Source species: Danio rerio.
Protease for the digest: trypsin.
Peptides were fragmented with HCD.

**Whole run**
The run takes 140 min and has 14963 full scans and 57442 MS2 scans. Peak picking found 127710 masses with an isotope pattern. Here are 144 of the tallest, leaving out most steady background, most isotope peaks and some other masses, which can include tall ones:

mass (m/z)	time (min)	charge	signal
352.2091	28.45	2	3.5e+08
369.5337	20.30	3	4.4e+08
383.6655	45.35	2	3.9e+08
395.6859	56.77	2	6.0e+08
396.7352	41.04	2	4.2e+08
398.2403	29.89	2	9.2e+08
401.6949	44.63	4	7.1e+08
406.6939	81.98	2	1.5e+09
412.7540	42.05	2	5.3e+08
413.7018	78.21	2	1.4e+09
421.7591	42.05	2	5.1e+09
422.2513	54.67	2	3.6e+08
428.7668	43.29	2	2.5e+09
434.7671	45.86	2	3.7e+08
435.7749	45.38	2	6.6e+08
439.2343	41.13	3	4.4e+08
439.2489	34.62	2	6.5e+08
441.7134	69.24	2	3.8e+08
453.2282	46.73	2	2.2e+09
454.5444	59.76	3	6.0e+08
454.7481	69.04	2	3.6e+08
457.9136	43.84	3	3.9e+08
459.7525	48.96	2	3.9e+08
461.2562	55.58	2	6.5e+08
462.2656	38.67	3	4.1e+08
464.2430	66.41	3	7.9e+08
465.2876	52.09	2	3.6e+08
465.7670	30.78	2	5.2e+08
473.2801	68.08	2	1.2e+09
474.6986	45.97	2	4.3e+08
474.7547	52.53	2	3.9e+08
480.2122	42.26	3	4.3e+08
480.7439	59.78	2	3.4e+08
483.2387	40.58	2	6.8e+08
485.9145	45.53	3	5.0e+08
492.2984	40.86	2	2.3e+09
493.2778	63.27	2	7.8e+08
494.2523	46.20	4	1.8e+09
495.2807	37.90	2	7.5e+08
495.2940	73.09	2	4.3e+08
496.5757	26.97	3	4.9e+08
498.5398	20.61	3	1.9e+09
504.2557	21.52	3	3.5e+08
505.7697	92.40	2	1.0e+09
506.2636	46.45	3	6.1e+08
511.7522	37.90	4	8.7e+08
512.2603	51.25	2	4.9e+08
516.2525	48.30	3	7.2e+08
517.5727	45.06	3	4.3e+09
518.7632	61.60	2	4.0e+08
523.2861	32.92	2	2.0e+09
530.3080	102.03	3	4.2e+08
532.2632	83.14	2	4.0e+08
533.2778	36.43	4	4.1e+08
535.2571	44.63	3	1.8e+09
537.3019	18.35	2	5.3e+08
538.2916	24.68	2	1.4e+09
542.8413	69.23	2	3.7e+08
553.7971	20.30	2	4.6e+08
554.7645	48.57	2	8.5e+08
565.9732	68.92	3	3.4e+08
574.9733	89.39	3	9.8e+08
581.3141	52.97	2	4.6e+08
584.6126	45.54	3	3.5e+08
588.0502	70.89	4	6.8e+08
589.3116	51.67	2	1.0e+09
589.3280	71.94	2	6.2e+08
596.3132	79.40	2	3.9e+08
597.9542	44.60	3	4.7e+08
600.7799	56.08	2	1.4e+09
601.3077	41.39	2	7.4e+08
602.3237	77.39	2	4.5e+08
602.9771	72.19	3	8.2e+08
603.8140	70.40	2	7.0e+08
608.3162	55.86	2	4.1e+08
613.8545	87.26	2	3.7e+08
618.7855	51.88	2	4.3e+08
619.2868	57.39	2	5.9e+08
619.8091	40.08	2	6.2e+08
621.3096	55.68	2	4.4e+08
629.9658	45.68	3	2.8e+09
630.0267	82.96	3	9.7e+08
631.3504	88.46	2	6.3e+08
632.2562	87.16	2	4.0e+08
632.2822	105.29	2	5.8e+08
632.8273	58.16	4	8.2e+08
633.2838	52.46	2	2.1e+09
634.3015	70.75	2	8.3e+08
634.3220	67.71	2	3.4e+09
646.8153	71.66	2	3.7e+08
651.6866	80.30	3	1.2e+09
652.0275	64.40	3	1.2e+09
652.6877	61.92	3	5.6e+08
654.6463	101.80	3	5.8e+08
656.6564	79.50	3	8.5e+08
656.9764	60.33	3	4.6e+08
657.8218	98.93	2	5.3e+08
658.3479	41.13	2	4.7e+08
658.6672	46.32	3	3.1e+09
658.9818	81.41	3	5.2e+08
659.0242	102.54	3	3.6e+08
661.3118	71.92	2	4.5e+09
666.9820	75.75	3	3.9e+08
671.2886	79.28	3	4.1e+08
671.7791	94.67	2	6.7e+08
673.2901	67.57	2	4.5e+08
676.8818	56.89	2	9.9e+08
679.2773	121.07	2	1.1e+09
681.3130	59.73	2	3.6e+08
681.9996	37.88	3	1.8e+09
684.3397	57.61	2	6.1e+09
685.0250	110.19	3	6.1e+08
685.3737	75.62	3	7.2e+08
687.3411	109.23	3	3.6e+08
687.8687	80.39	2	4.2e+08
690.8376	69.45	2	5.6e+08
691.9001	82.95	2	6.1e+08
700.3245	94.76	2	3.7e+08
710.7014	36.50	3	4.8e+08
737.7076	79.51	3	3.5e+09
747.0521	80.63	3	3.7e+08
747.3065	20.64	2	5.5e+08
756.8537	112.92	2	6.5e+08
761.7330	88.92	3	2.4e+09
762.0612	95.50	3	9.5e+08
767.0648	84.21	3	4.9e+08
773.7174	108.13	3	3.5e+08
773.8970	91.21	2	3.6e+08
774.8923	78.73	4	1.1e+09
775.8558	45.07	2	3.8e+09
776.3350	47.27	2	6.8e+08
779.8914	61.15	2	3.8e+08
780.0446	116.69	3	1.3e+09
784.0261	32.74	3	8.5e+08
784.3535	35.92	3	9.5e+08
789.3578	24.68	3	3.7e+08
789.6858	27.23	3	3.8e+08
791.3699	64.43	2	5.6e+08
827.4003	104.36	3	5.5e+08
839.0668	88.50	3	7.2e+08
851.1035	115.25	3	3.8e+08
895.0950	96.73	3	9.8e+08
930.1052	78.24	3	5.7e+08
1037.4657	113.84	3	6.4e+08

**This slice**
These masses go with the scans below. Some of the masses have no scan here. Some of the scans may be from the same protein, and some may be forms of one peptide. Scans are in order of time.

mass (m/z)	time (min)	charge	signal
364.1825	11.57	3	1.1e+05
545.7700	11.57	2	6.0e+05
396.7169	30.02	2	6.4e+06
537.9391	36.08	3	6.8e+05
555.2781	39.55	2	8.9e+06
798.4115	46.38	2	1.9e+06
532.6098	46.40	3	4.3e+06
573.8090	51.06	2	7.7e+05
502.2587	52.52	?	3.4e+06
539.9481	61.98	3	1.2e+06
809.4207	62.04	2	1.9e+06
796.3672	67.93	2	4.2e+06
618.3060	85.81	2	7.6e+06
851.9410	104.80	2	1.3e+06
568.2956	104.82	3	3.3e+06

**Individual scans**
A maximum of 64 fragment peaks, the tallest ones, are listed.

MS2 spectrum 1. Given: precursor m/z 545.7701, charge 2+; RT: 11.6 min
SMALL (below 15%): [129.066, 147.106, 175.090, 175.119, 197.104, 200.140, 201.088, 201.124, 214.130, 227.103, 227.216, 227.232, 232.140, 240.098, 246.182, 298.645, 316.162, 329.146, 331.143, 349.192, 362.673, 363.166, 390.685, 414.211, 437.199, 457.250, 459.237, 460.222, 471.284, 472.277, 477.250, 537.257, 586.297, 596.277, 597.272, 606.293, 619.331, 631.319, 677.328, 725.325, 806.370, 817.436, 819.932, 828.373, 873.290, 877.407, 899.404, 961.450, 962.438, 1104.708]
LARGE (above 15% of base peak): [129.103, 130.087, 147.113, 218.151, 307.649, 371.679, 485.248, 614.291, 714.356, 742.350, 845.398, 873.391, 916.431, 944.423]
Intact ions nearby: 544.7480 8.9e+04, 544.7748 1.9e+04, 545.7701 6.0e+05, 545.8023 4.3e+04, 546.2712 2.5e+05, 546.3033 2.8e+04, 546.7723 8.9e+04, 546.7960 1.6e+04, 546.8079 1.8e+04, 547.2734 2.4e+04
Top candidate: GRAEAEQMAK
Confidence in the match: high, 99%
Source protein: Flotillin (flot1b, Q6TH07)
Ion assignments: b7 (742.350); b6 (614.291); y1 (147.113); a8 (845.398); b8 (873.391); y1-H2O (129.103); a9 (916.431); y2 (218.151); y1-NH3 (130.087); b9 (944.423); b6 2+ (307.649); b5 (485.248); b7 2+ (371.679); a7 (714.356); y3 (349.192); a6 (586.297); y2-H2O (200.140); b4 (414.211); p-NH3 2+ (537.257); b2-NH3 (197.104); y8 (877.407); int(AE) (201.088); b7-H2O 2+ (362.673); y6 (677.328); b2 (214.130); b7-NH3 (725.325); y2-NH3 (201.124); y4 (477.250); y4-NH3 (460.222); a5 (457.250); y7 (806.370); b6-H2O 2+ (298.645); b6-H2O (596.277); int(AEQ) (329.146); y5 (606.293); b7-NH3 2+ (363.166); y4-H2O (459.237); b8 2+ (437.199); int(QMA) (331.143)

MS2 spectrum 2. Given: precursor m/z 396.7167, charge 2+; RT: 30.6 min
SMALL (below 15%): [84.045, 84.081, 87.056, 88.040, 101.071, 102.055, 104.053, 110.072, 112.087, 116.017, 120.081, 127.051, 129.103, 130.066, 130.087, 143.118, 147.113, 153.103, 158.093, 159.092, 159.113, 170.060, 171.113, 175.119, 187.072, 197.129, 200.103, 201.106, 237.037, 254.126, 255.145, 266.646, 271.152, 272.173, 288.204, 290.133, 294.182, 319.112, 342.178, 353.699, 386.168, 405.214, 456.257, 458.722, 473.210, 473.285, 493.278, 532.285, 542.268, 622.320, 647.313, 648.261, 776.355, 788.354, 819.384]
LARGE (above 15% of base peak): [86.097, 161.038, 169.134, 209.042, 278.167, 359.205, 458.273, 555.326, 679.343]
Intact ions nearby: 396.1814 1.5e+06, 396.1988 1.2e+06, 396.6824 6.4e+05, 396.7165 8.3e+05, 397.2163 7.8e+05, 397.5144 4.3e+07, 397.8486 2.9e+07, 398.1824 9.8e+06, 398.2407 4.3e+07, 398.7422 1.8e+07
Top candidate: IGEAQFK
Confidence in the match: fairly high, 95%
Source protein: Flotillin (flot1b, Q6TH07)
Ion assignments: L/I immonium (86.097); y6 (679.343); K-NH3 immonium (84.081); b2-H2O (153.103); E-H2O immonium (84.045); y2 (294.182); y1-H2O (129.103); y4 (493.278); y1 (147.113); F immonium (120.081); E immonium (102.055); y5 (622.320); Q immonium (101.071); y1-NH3 (130.087); b2 (171.113); y3-NH3 (405.214); a2 (143.118); int(GEAQ) (386.168)

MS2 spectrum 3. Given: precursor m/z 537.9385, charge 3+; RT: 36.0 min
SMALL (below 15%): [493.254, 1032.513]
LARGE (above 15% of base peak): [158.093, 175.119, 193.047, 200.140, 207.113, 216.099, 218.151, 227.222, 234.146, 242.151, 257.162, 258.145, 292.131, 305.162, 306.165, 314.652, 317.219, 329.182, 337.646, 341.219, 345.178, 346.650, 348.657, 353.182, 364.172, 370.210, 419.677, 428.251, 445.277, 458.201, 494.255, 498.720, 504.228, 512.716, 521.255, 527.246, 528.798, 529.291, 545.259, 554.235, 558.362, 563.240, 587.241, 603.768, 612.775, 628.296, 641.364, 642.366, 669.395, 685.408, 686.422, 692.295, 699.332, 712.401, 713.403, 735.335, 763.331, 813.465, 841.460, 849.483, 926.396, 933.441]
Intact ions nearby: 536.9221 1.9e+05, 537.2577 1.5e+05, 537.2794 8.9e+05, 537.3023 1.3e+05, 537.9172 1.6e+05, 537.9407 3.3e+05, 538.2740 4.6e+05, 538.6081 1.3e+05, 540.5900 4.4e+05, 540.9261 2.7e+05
Top candidate: KAESEM[Oxidation]AYQLQVAK
Confidence in the match: high, 99%
Source protein: Flotillin (flot1b, Q6TH07)
Ion assignments: b7 (763.331); y6 (686.422); b5 (545.259); y5 (558.362); y6-NH3 (669.395); b6 (692.295); y2 (218.151); b6 2+ (346.650); y3 (317.219); b7-CH4SO (699.332); y7 (849.483); b6-H2O 2+ (337.646); b6-CH4SO (628.296); y4 (445.277); a7 (735.335); y4-NH3 (428.251); b5-H2O (527.246); int(QLQ) (370.210); b8 (926.396); int(LQV) (341.219); b2 (200.140); b3 (329.182)

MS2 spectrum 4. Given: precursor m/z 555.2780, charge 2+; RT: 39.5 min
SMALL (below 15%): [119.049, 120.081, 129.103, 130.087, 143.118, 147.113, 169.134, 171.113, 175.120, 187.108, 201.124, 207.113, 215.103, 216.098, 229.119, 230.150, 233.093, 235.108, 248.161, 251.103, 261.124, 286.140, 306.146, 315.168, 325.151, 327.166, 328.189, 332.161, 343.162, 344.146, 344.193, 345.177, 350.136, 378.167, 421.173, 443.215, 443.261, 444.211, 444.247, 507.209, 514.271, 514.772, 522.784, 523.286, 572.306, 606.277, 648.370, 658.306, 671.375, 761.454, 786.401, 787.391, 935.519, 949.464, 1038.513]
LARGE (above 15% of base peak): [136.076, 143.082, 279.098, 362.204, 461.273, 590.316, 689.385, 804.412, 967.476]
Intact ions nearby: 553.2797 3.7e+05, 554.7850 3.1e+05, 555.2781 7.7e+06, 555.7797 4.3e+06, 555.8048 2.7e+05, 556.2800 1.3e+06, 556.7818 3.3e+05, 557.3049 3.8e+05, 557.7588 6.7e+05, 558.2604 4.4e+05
Top candidate: AAYDVEVNTK
Confidence in the match: high, 99%
Source protein: Flotillin (flot1b, Q6TH07)
Ion assignments: Y immonium (136.076); y7 (804.412); y6 (689.385); y5 (590.316); b2 (143.082); y3 (362.204); int(YD) (279.098); y8 (967.476); y4 (461.273); int(AY-CO) (207.113); int(YD-CO) (251.103); y2 (248.161); int(DVE) (344.146); y3-NH3 (345.177); y1-H2O (129.103); int(YDVE) (507.209); int(VE) (229.119); y5-H2O (572.306); y1 (147.113); int(AYD) (350.136); b4 (421.173); int(DV) (215.103); y7-H2O (786.401); int(DV-CO) (187.108); int(YDV) (378.167); y7-NH3 (787.391); int(DVEV) (443.215); int(NT) (216.098); y9 (1038.513); int(AY) (235.108); b3 (306.146); y3-H2O (344.193); y4-NH3 (444.247); y8-H2O (949.464); y6-H2O (671.375); int(VNT) (315.168); y2-H2O (230.150); int(EVNT) (444.211); int(VE-CO) (201.124); int(EVN-H2O) (325.151); int(EVN) (343.162); int(VEV) (328.189); y1-NH3 (130.087); y4-H2O (443.261)

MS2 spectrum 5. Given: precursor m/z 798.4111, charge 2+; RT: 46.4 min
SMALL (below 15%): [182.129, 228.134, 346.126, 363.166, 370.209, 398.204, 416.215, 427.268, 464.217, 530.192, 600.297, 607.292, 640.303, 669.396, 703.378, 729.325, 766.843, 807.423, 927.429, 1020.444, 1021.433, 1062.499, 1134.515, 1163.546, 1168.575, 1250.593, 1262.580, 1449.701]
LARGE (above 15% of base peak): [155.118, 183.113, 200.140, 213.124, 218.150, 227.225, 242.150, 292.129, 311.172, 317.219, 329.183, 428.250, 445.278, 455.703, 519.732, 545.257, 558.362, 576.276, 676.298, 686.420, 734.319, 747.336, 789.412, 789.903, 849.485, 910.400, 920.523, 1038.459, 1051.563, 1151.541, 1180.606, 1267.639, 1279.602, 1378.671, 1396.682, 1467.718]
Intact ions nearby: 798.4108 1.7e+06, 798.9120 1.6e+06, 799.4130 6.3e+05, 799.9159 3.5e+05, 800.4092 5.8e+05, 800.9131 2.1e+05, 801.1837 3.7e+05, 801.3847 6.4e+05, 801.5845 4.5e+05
Relative to scan 3, this peptide measures about 15.99 Da lighter. Shared peaks include scan 3's b3, b5, y2, y3, y4, y5, y6 and y7. Moved by the same mass: that scan's b6 to 676.298, b7 to 747.336, b8 to 910.400.
Top candidate: KAESEMAYQLQVAK
Confidence in the match: high, 99%
Source protein: Flotillin (flot1b, Q6TH07)
Ion assignments: y2 (218.150); b9 (1038.459); b7 (747.336); y13 (1467.718); y11 (1267.639); b10 (1151.541); b2 (200.140); y8 (920.523); y3 (317.219); b8 (910.400); y7 (849.485); y12 (1396.682); y9 (1051.563); b11 (1279.602); y5 (558.362); b3 (329.183); y4 (445.278); b9 2+ (519.732); y6 (686.420); int(QL) (242.150); b6 (676.298); p-NH3 2+ (789.903); b12 (1378.671); y10 (1180.606); b5 (545.257); b3-H2O (311.172); int(YQ) (292.129); y4-NH3 (428.250); b10 2+ (576.276); b8 2+ (455.703); b2-NH3 (183.113); p-H2O 2+ (789.412); int(QLQ) (370.209); b13 (1449.701); int(AYQ) (363.166); b2-H2O (182.129); b9-H2O (1020.444); b4 (416.215); int(ESE) (346.126); y4-H2O (427.268); b10-NH3 (1134.515); y6-NH3 (669.396); b11-NH3 (1262.580); b4-H2O (398.204); b11 2+ (640.303); b7-H2O (729.325); int(QV) (228.134); b9-NH3 (1021.433)

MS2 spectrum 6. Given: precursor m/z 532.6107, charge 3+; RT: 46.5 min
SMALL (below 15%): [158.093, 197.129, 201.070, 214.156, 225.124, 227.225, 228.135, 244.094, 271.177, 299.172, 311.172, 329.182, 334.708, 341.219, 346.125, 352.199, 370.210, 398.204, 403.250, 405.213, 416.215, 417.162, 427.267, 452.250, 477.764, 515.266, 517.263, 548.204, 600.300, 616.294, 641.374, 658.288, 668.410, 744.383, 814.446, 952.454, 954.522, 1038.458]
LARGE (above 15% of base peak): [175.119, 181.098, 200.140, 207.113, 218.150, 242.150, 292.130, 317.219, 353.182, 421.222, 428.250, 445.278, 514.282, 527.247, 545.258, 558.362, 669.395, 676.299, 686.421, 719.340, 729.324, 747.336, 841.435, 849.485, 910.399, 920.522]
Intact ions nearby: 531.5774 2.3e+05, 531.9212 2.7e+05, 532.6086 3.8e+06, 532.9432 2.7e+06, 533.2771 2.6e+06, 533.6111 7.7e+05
Same neutral mass as scan 5, at another charge and at about the same time. Shared peaks include that scan's b9, y2, y3, y4, y5, y6, y7 and y8.
Top candidate: KAESEMAYQLQVAK
Confidence in the match: high, 99%
Source protein: Flotillin (flot1b, Q6TH07)
Ion assignments: b7 (747.336); b5 (545.258); y5 (558.362); b6 (676.299); y6 (686.421); y6-NH3 (669.395); y2 (218.150); y7 (849.485); int(QL) (242.150); y3 (317.219); y4 (445.278); int(YQ) (292.130); y4-NH3 (428.250); b2 (200.140); b8 (910.399); b7-H2O (729.324); b5-H2O (527.247); y8 (920.522); a7 (719.340); int(QLQ) (370.210); int(LQV) (341.219); y8-NH3 2+ (452.250); b9 (1038.458); b3 (329.182); b6-H2O (658.288); y4-H2O (427.267); b3-H2O (311.172); int(QVA) (299.172); int(AESE) (417.162); int(ESE) (346.125); b4 (416.215); b4-H2O (398.204); int(YQL) (405.213); a5 (517.263); int(QL-CO) (214.156); int(QV) (228.135)

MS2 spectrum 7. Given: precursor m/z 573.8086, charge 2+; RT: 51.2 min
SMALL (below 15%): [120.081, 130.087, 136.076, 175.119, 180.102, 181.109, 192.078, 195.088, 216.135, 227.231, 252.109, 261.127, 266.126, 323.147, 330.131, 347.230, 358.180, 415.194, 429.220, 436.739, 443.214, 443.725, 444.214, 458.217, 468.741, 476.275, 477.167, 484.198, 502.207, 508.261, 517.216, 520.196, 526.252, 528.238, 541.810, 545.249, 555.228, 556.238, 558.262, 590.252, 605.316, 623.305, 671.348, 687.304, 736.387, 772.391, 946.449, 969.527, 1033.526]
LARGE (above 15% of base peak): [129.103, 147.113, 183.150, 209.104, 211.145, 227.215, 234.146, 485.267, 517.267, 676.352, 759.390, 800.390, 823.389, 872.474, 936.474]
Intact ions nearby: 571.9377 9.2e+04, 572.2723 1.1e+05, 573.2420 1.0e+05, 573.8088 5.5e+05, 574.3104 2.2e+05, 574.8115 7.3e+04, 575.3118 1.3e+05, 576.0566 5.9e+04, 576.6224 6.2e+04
Top candidate: LPLM[Oxidation]AEEISK
Confidence in the match: high, 99%
Source protein: Flotillin (flot1b, Q6TH07)
Ion assignments: y9 2+ (517.267); a2 (183.150); y7 (823.389); b2 (211.145); y7-CH4SO (759.390); y2 (234.146); y8 (936.474); y1-H2O (129.103); y6 (676.352); y9-CH4SO 2+ (485.267); y8-CH4SO (872.474); y1 (147.113); b7 (800.390); int(PLM[Oxidation]) (358.180); int(PLM[Oxidation]AEE) (687.304); y9-CH4SO (969.527); y9 (1033.526); y1-NH3 (130.087); y4 (476.275); p-CH4SO 2+ (541.810); y3 (347.230); y2-H2O (216.135); int(M[Oxidation]AEE) (477.167); y5 (605.316); int(AEE) (330.131); y9-H2O 2+ (508.261); b7-CH4SO (736.387); b6 (671.348); int(PLM[Oxidation]AE) (558.262); y8-CH4SO 2+ (436.739); int(AEEI) (443.214); y8 2+ (468.741); int(PLM[Oxidation]A) (429.220); a7 (772.391); int(LM[Oxidation]) (261.127)

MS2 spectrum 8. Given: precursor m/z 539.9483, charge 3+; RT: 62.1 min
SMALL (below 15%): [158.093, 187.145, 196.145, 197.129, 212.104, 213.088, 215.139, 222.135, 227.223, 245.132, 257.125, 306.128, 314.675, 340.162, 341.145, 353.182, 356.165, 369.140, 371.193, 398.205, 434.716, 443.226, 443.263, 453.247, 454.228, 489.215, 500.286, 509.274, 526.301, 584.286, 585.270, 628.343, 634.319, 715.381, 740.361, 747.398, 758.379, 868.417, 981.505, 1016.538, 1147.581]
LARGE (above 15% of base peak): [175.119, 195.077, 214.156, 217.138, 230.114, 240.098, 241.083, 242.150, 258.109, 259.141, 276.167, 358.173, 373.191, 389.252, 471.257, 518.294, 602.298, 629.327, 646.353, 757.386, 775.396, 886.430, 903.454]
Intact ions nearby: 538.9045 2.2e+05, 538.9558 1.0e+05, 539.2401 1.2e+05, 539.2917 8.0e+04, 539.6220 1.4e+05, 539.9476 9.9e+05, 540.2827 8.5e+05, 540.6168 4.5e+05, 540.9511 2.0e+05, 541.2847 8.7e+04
Top candidate: TQQIMLQEQEITR
Confidence in the match: high, 99%
Source protein: Flotillin (flot1b, Q6TH07)
Ion assignments: y6 (775.396); y5 (646.353); b3 (358.173); y4 (518.294); b4 (471.257); b2 (230.114); y3 (389.252); y2 (276.167); y1 (175.119); y7 (903.454); int(QI) (242.150); b5 (602.298); y7-NH3 (886.430); y5-NH3 (629.327); int(QE-H2O) (240.098); int(QE) (258.109); int(IM-CO) (217.138); y6-H2O (757.386); int(QI-CO) (214.156); y2-NH3 (259.141); int(QIM) (373.191); b2-H2O (212.104); y8 (1016.538); int(IT-H2O) (197.129); a4 (443.263); b5-H2O (584.286); int(QQ) (257.125); y5-H2O 2+ (314.675); b5-NH3 (585.270); int(LQE-H2O) (353.182); y7-H2O 2+ (443.226); b4-NH3 (454.228); int(IT) (215.139); y4-H2O (500.286); b3-NH3 (341.145); int(IM) (245.132); y5-H2O (628.343); int(IT-CO) (187.145); y1-NH3 (158.093); int(LQE) (371.193); b4-H2O (453.247); b6 (715.381); y9 (1147.581); b2-NH3 (213.088); b3-H2O (340.162)

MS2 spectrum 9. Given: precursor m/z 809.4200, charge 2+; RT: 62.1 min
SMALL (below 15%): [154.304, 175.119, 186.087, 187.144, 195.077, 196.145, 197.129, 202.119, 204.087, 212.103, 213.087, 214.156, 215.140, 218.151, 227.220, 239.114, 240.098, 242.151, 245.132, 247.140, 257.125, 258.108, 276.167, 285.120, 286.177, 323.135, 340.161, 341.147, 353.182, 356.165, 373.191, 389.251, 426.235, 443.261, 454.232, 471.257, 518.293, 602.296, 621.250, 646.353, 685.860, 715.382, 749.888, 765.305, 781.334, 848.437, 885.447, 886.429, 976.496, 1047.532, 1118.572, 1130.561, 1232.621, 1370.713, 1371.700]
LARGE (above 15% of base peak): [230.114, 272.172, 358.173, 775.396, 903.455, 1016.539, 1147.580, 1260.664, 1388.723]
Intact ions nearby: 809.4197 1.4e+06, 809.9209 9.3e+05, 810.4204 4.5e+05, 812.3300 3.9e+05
The same neutral mass as scan 8, at another charge and at about the same time. Recurring here: that scan's y2, y3, y4, y5, y6, y7, y8 and y9.
Top candidate: TQQIMLQEQEITR
Confidence in the match: high, 99%
Source protein: Flotillin (flot1b, Q6TH07)
Ion assignments: y9 (1147.580); y8 (1016.539); y10 (1260.664); b2 (230.114); b3 (358.173); y7 (903.455); y11 (1388.723); y6 (775.396); y5 (646.353); int(IT) (215.140); b4 (471.257); y1 (175.119); y11-NH3 (1371.700); int(QI-CO) (214.156); int(IT-CO) (187.144); int(QI) (242.151); y11-H2O 2+ (685.860); y2 (276.167); y4 (518.293); b3-NH3 (341.147); y3 (389.251); y7-NH3 (886.429); int(QQ) (257.125); b2-H2O (212.103); a4 (443.261); b5 (602.296); y7-H2O (885.447); int(IT-H2O) (197.129); int(QIM) (373.191); y9-NH3 (1130.561); a2 (202.119); int(QE-H2O) (240.098); b4-NH3 (454.232); y12-H2O 2+ (749.888); y11-H2O (1370.713); int(QE) (258.108); b3-H2O (340.161); int(IM) (245.132); b6 (715.382); b2-NH3 (213.087)

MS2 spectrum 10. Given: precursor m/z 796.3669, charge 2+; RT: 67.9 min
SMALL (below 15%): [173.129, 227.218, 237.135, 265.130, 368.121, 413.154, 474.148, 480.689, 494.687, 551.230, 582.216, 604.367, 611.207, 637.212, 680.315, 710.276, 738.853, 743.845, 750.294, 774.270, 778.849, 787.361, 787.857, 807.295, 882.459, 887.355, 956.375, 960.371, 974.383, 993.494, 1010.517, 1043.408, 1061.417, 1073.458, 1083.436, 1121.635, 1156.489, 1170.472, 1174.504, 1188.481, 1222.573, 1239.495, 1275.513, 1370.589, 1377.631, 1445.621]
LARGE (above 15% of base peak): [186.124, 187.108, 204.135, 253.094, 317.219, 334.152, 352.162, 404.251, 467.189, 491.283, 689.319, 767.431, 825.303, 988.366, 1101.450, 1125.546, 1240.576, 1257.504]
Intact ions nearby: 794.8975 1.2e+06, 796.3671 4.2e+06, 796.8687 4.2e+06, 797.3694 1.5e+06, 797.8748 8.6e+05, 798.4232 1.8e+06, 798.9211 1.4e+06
Top candidate: DVHDDQDYLSSLGK
Confidence in the match: high, 99%
Source protein: Flotillin (flot1b, Q6TH07)
Ion assignments: y12 2+ (689.319); y2 (204.135); y11 (1240.576); b3 (352.162); b8 (988.366); b7 (825.303); y5 (491.283); y3 (317.219); a2 (187.108); y4 (404.251); int(HD) (253.094); y10 (1125.546); b9 (1101.450); y7 (767.431); b3-H2O (334.152); b4 (467.189); y2-H2O (186.124); b11-H2O (1257.504); y6 (604.367); b5 (582.216); y13 2+ (738.853); b6 (710.276); y9 (1010.517); y12-H2O 2+ (680.315); b10-H2O (1170.472); int(HDD) (368.121); y8 (882.459); y12 (1377.631); a8 (960.371); b10 (1188.481); int(VH) (237.135); p-NH3 2+ (787.857); b11 (1275.513); p-H2O 2+ (787.361); b8 2+ (494.687); b12-H2O (1370.589); y9-NH3 (993.494); a9 (1073.458); int(DDQD) (474.148); b7 2+ (413.154); b7-H2O (807.295); b9-H2O (1083.436); b9 2+ (551.230); b13 (1445.621)

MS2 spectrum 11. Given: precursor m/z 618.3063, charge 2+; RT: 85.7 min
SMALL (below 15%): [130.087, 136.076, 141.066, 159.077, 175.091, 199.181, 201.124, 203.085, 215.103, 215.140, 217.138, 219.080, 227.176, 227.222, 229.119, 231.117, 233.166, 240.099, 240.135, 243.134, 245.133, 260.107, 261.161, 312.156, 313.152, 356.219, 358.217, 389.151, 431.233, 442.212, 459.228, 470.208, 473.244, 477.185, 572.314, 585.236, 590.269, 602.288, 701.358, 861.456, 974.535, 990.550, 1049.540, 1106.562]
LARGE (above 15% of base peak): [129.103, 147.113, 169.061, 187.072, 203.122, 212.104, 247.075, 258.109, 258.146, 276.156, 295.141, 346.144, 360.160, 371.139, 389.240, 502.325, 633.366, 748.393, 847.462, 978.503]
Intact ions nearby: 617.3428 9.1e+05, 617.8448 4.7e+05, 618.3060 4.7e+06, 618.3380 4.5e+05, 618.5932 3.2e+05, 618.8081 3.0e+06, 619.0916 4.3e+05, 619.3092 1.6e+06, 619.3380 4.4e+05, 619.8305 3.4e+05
Top candidate: EGAMVDMLLEK
Confidence in the match: high, 99%
Source protein: Flotillin (flot1b, Q6TH07)
Ion assignments: y6 (748.393); y7 (847.462); b3 (258.109); y3 (389.240); b2 (187.072); int(DML) (360.160); y5 (633.366); y2 (276.156); y8 (978.503); y1 (147.113); b4-H2O (371.139); y2-H2O (258.146); int(MVD) (346.144); b2-H2O (169.061); y4 (502.325); int(DM) (247.075); y1-H2O (129.103); int(MV-CO) (203.122); int(DMLL) (473.244); b3-H2O (240.099); int(VDML) (459.228); y1-NH3 (130.087); b6-H2O (585.236); int(AM-CO) (175.091); y9 (1049.540); a2 (159.077); int(AM) (203.085); b5-H2O (470.208); int(LE) (243.134); int(ML-CO) (217.138); y10 (1106.562); int(ML) (245.133); b4 (389.151); int(MV) (231.117); int(LL) (227.176); int(DM-CO) (219.080); int(GAM) (260.107); int(MVDM) (477.185); int(LL-CO) (199.181); int(LLE) (356.219); int(LE-CO) (215.140); int(MLL) (358.217); int(VD) (215.103)

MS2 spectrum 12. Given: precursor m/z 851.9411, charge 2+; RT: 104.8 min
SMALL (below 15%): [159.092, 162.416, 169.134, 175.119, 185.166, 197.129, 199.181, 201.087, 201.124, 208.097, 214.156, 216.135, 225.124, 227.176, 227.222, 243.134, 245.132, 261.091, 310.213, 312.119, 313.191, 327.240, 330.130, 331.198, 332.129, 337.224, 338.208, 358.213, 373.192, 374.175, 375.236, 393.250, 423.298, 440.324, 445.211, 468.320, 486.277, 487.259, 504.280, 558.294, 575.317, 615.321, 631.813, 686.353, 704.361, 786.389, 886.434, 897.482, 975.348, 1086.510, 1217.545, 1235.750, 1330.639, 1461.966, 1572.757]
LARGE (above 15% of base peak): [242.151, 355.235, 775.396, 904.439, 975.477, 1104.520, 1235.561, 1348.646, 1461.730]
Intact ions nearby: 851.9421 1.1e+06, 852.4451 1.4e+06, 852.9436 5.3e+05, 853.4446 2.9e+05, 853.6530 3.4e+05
Top candidate: LQLIMEAEAEAESIR
Confidence in the match: high, 99%
Source protein: Flotillin (flot1b, Q6TH07)
Ion assignments: b2 (242.151); y11 (1235.561); b3 (355.235); y10 (1104.520); y12 (1348.646); y13 (1461.730); y9 (975.477); y8 (904.439); y7 (775.396); b2-NH3 (225.124); y5 (575.317); y1 (175.119); y6 (704.361); y3 (375.236); b4 (468.320); int(LI-CO) (199.181); int(LI) (227.176); a2 (214.156); y10-H2O (1086.510); int(ME) (261.091); b3-NH3 (338.208); y4 (504.280); a4 (440.324); y11-H2O (1217.545); int(QLIM) (486.277); int(IM) (245.132); y6-H2O (686.353); y8-H2O (886.434); int(IME) (374.175); int(MEA) (332.129); y14-NH3 (1572.757); b3-H2O (337.224); int(EA) (201.087); y3-NH3 (358.213); int(SI) (201.124); y12-H2O (1330.639); int(IMEA) (445.211); int(EAE-H2O) (312.119); int(LIME) (487.259); y5-NH3 (558.294); y14-H2O 2+ (786.389); a3 (327.240); int(EAE) (330.130)

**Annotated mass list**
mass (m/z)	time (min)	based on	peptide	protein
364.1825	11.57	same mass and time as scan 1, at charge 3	GRAEAEQMAK	flot1b
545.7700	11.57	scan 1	GRAEAEQMAK	flot1b
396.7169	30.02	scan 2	IGEAQFK	flot1b
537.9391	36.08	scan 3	KAESEM[Oxidation]AYQLQVAK	flot1b
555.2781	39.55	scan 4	AAYDVEVNTK	flot1b
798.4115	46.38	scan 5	KAESEMAYQLQVAK	flot1b
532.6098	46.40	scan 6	KAESEMAYQLQVAK	flot1b
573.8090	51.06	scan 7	LPLM[Oxidation]AEEISK	flot1b
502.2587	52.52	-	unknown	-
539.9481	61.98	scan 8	TQQIMLQEQEITR	flot1b
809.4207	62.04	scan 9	TQQIMLQEQEITR	flot1b
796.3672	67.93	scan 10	DVHDDQDYLSSLGK	flot1b
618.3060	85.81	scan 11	EGAMVDMLLEK	flot1b
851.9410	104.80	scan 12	LQLIMEAEAEAESIR	flot1b
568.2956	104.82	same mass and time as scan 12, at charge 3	LQLIMEAEAEAESIR	flot1b

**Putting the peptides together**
- Scans 1, 2, 3, 4, 5, 6, 7, 8, 9, 10, 11 and 12: 9 peptides of Flotillin (flot1b, Q6TH07). These scans cover residues 153-166, 178-184, 221-244, 262-274, 303-317, 331-340 and 350-370 of its 425 residues.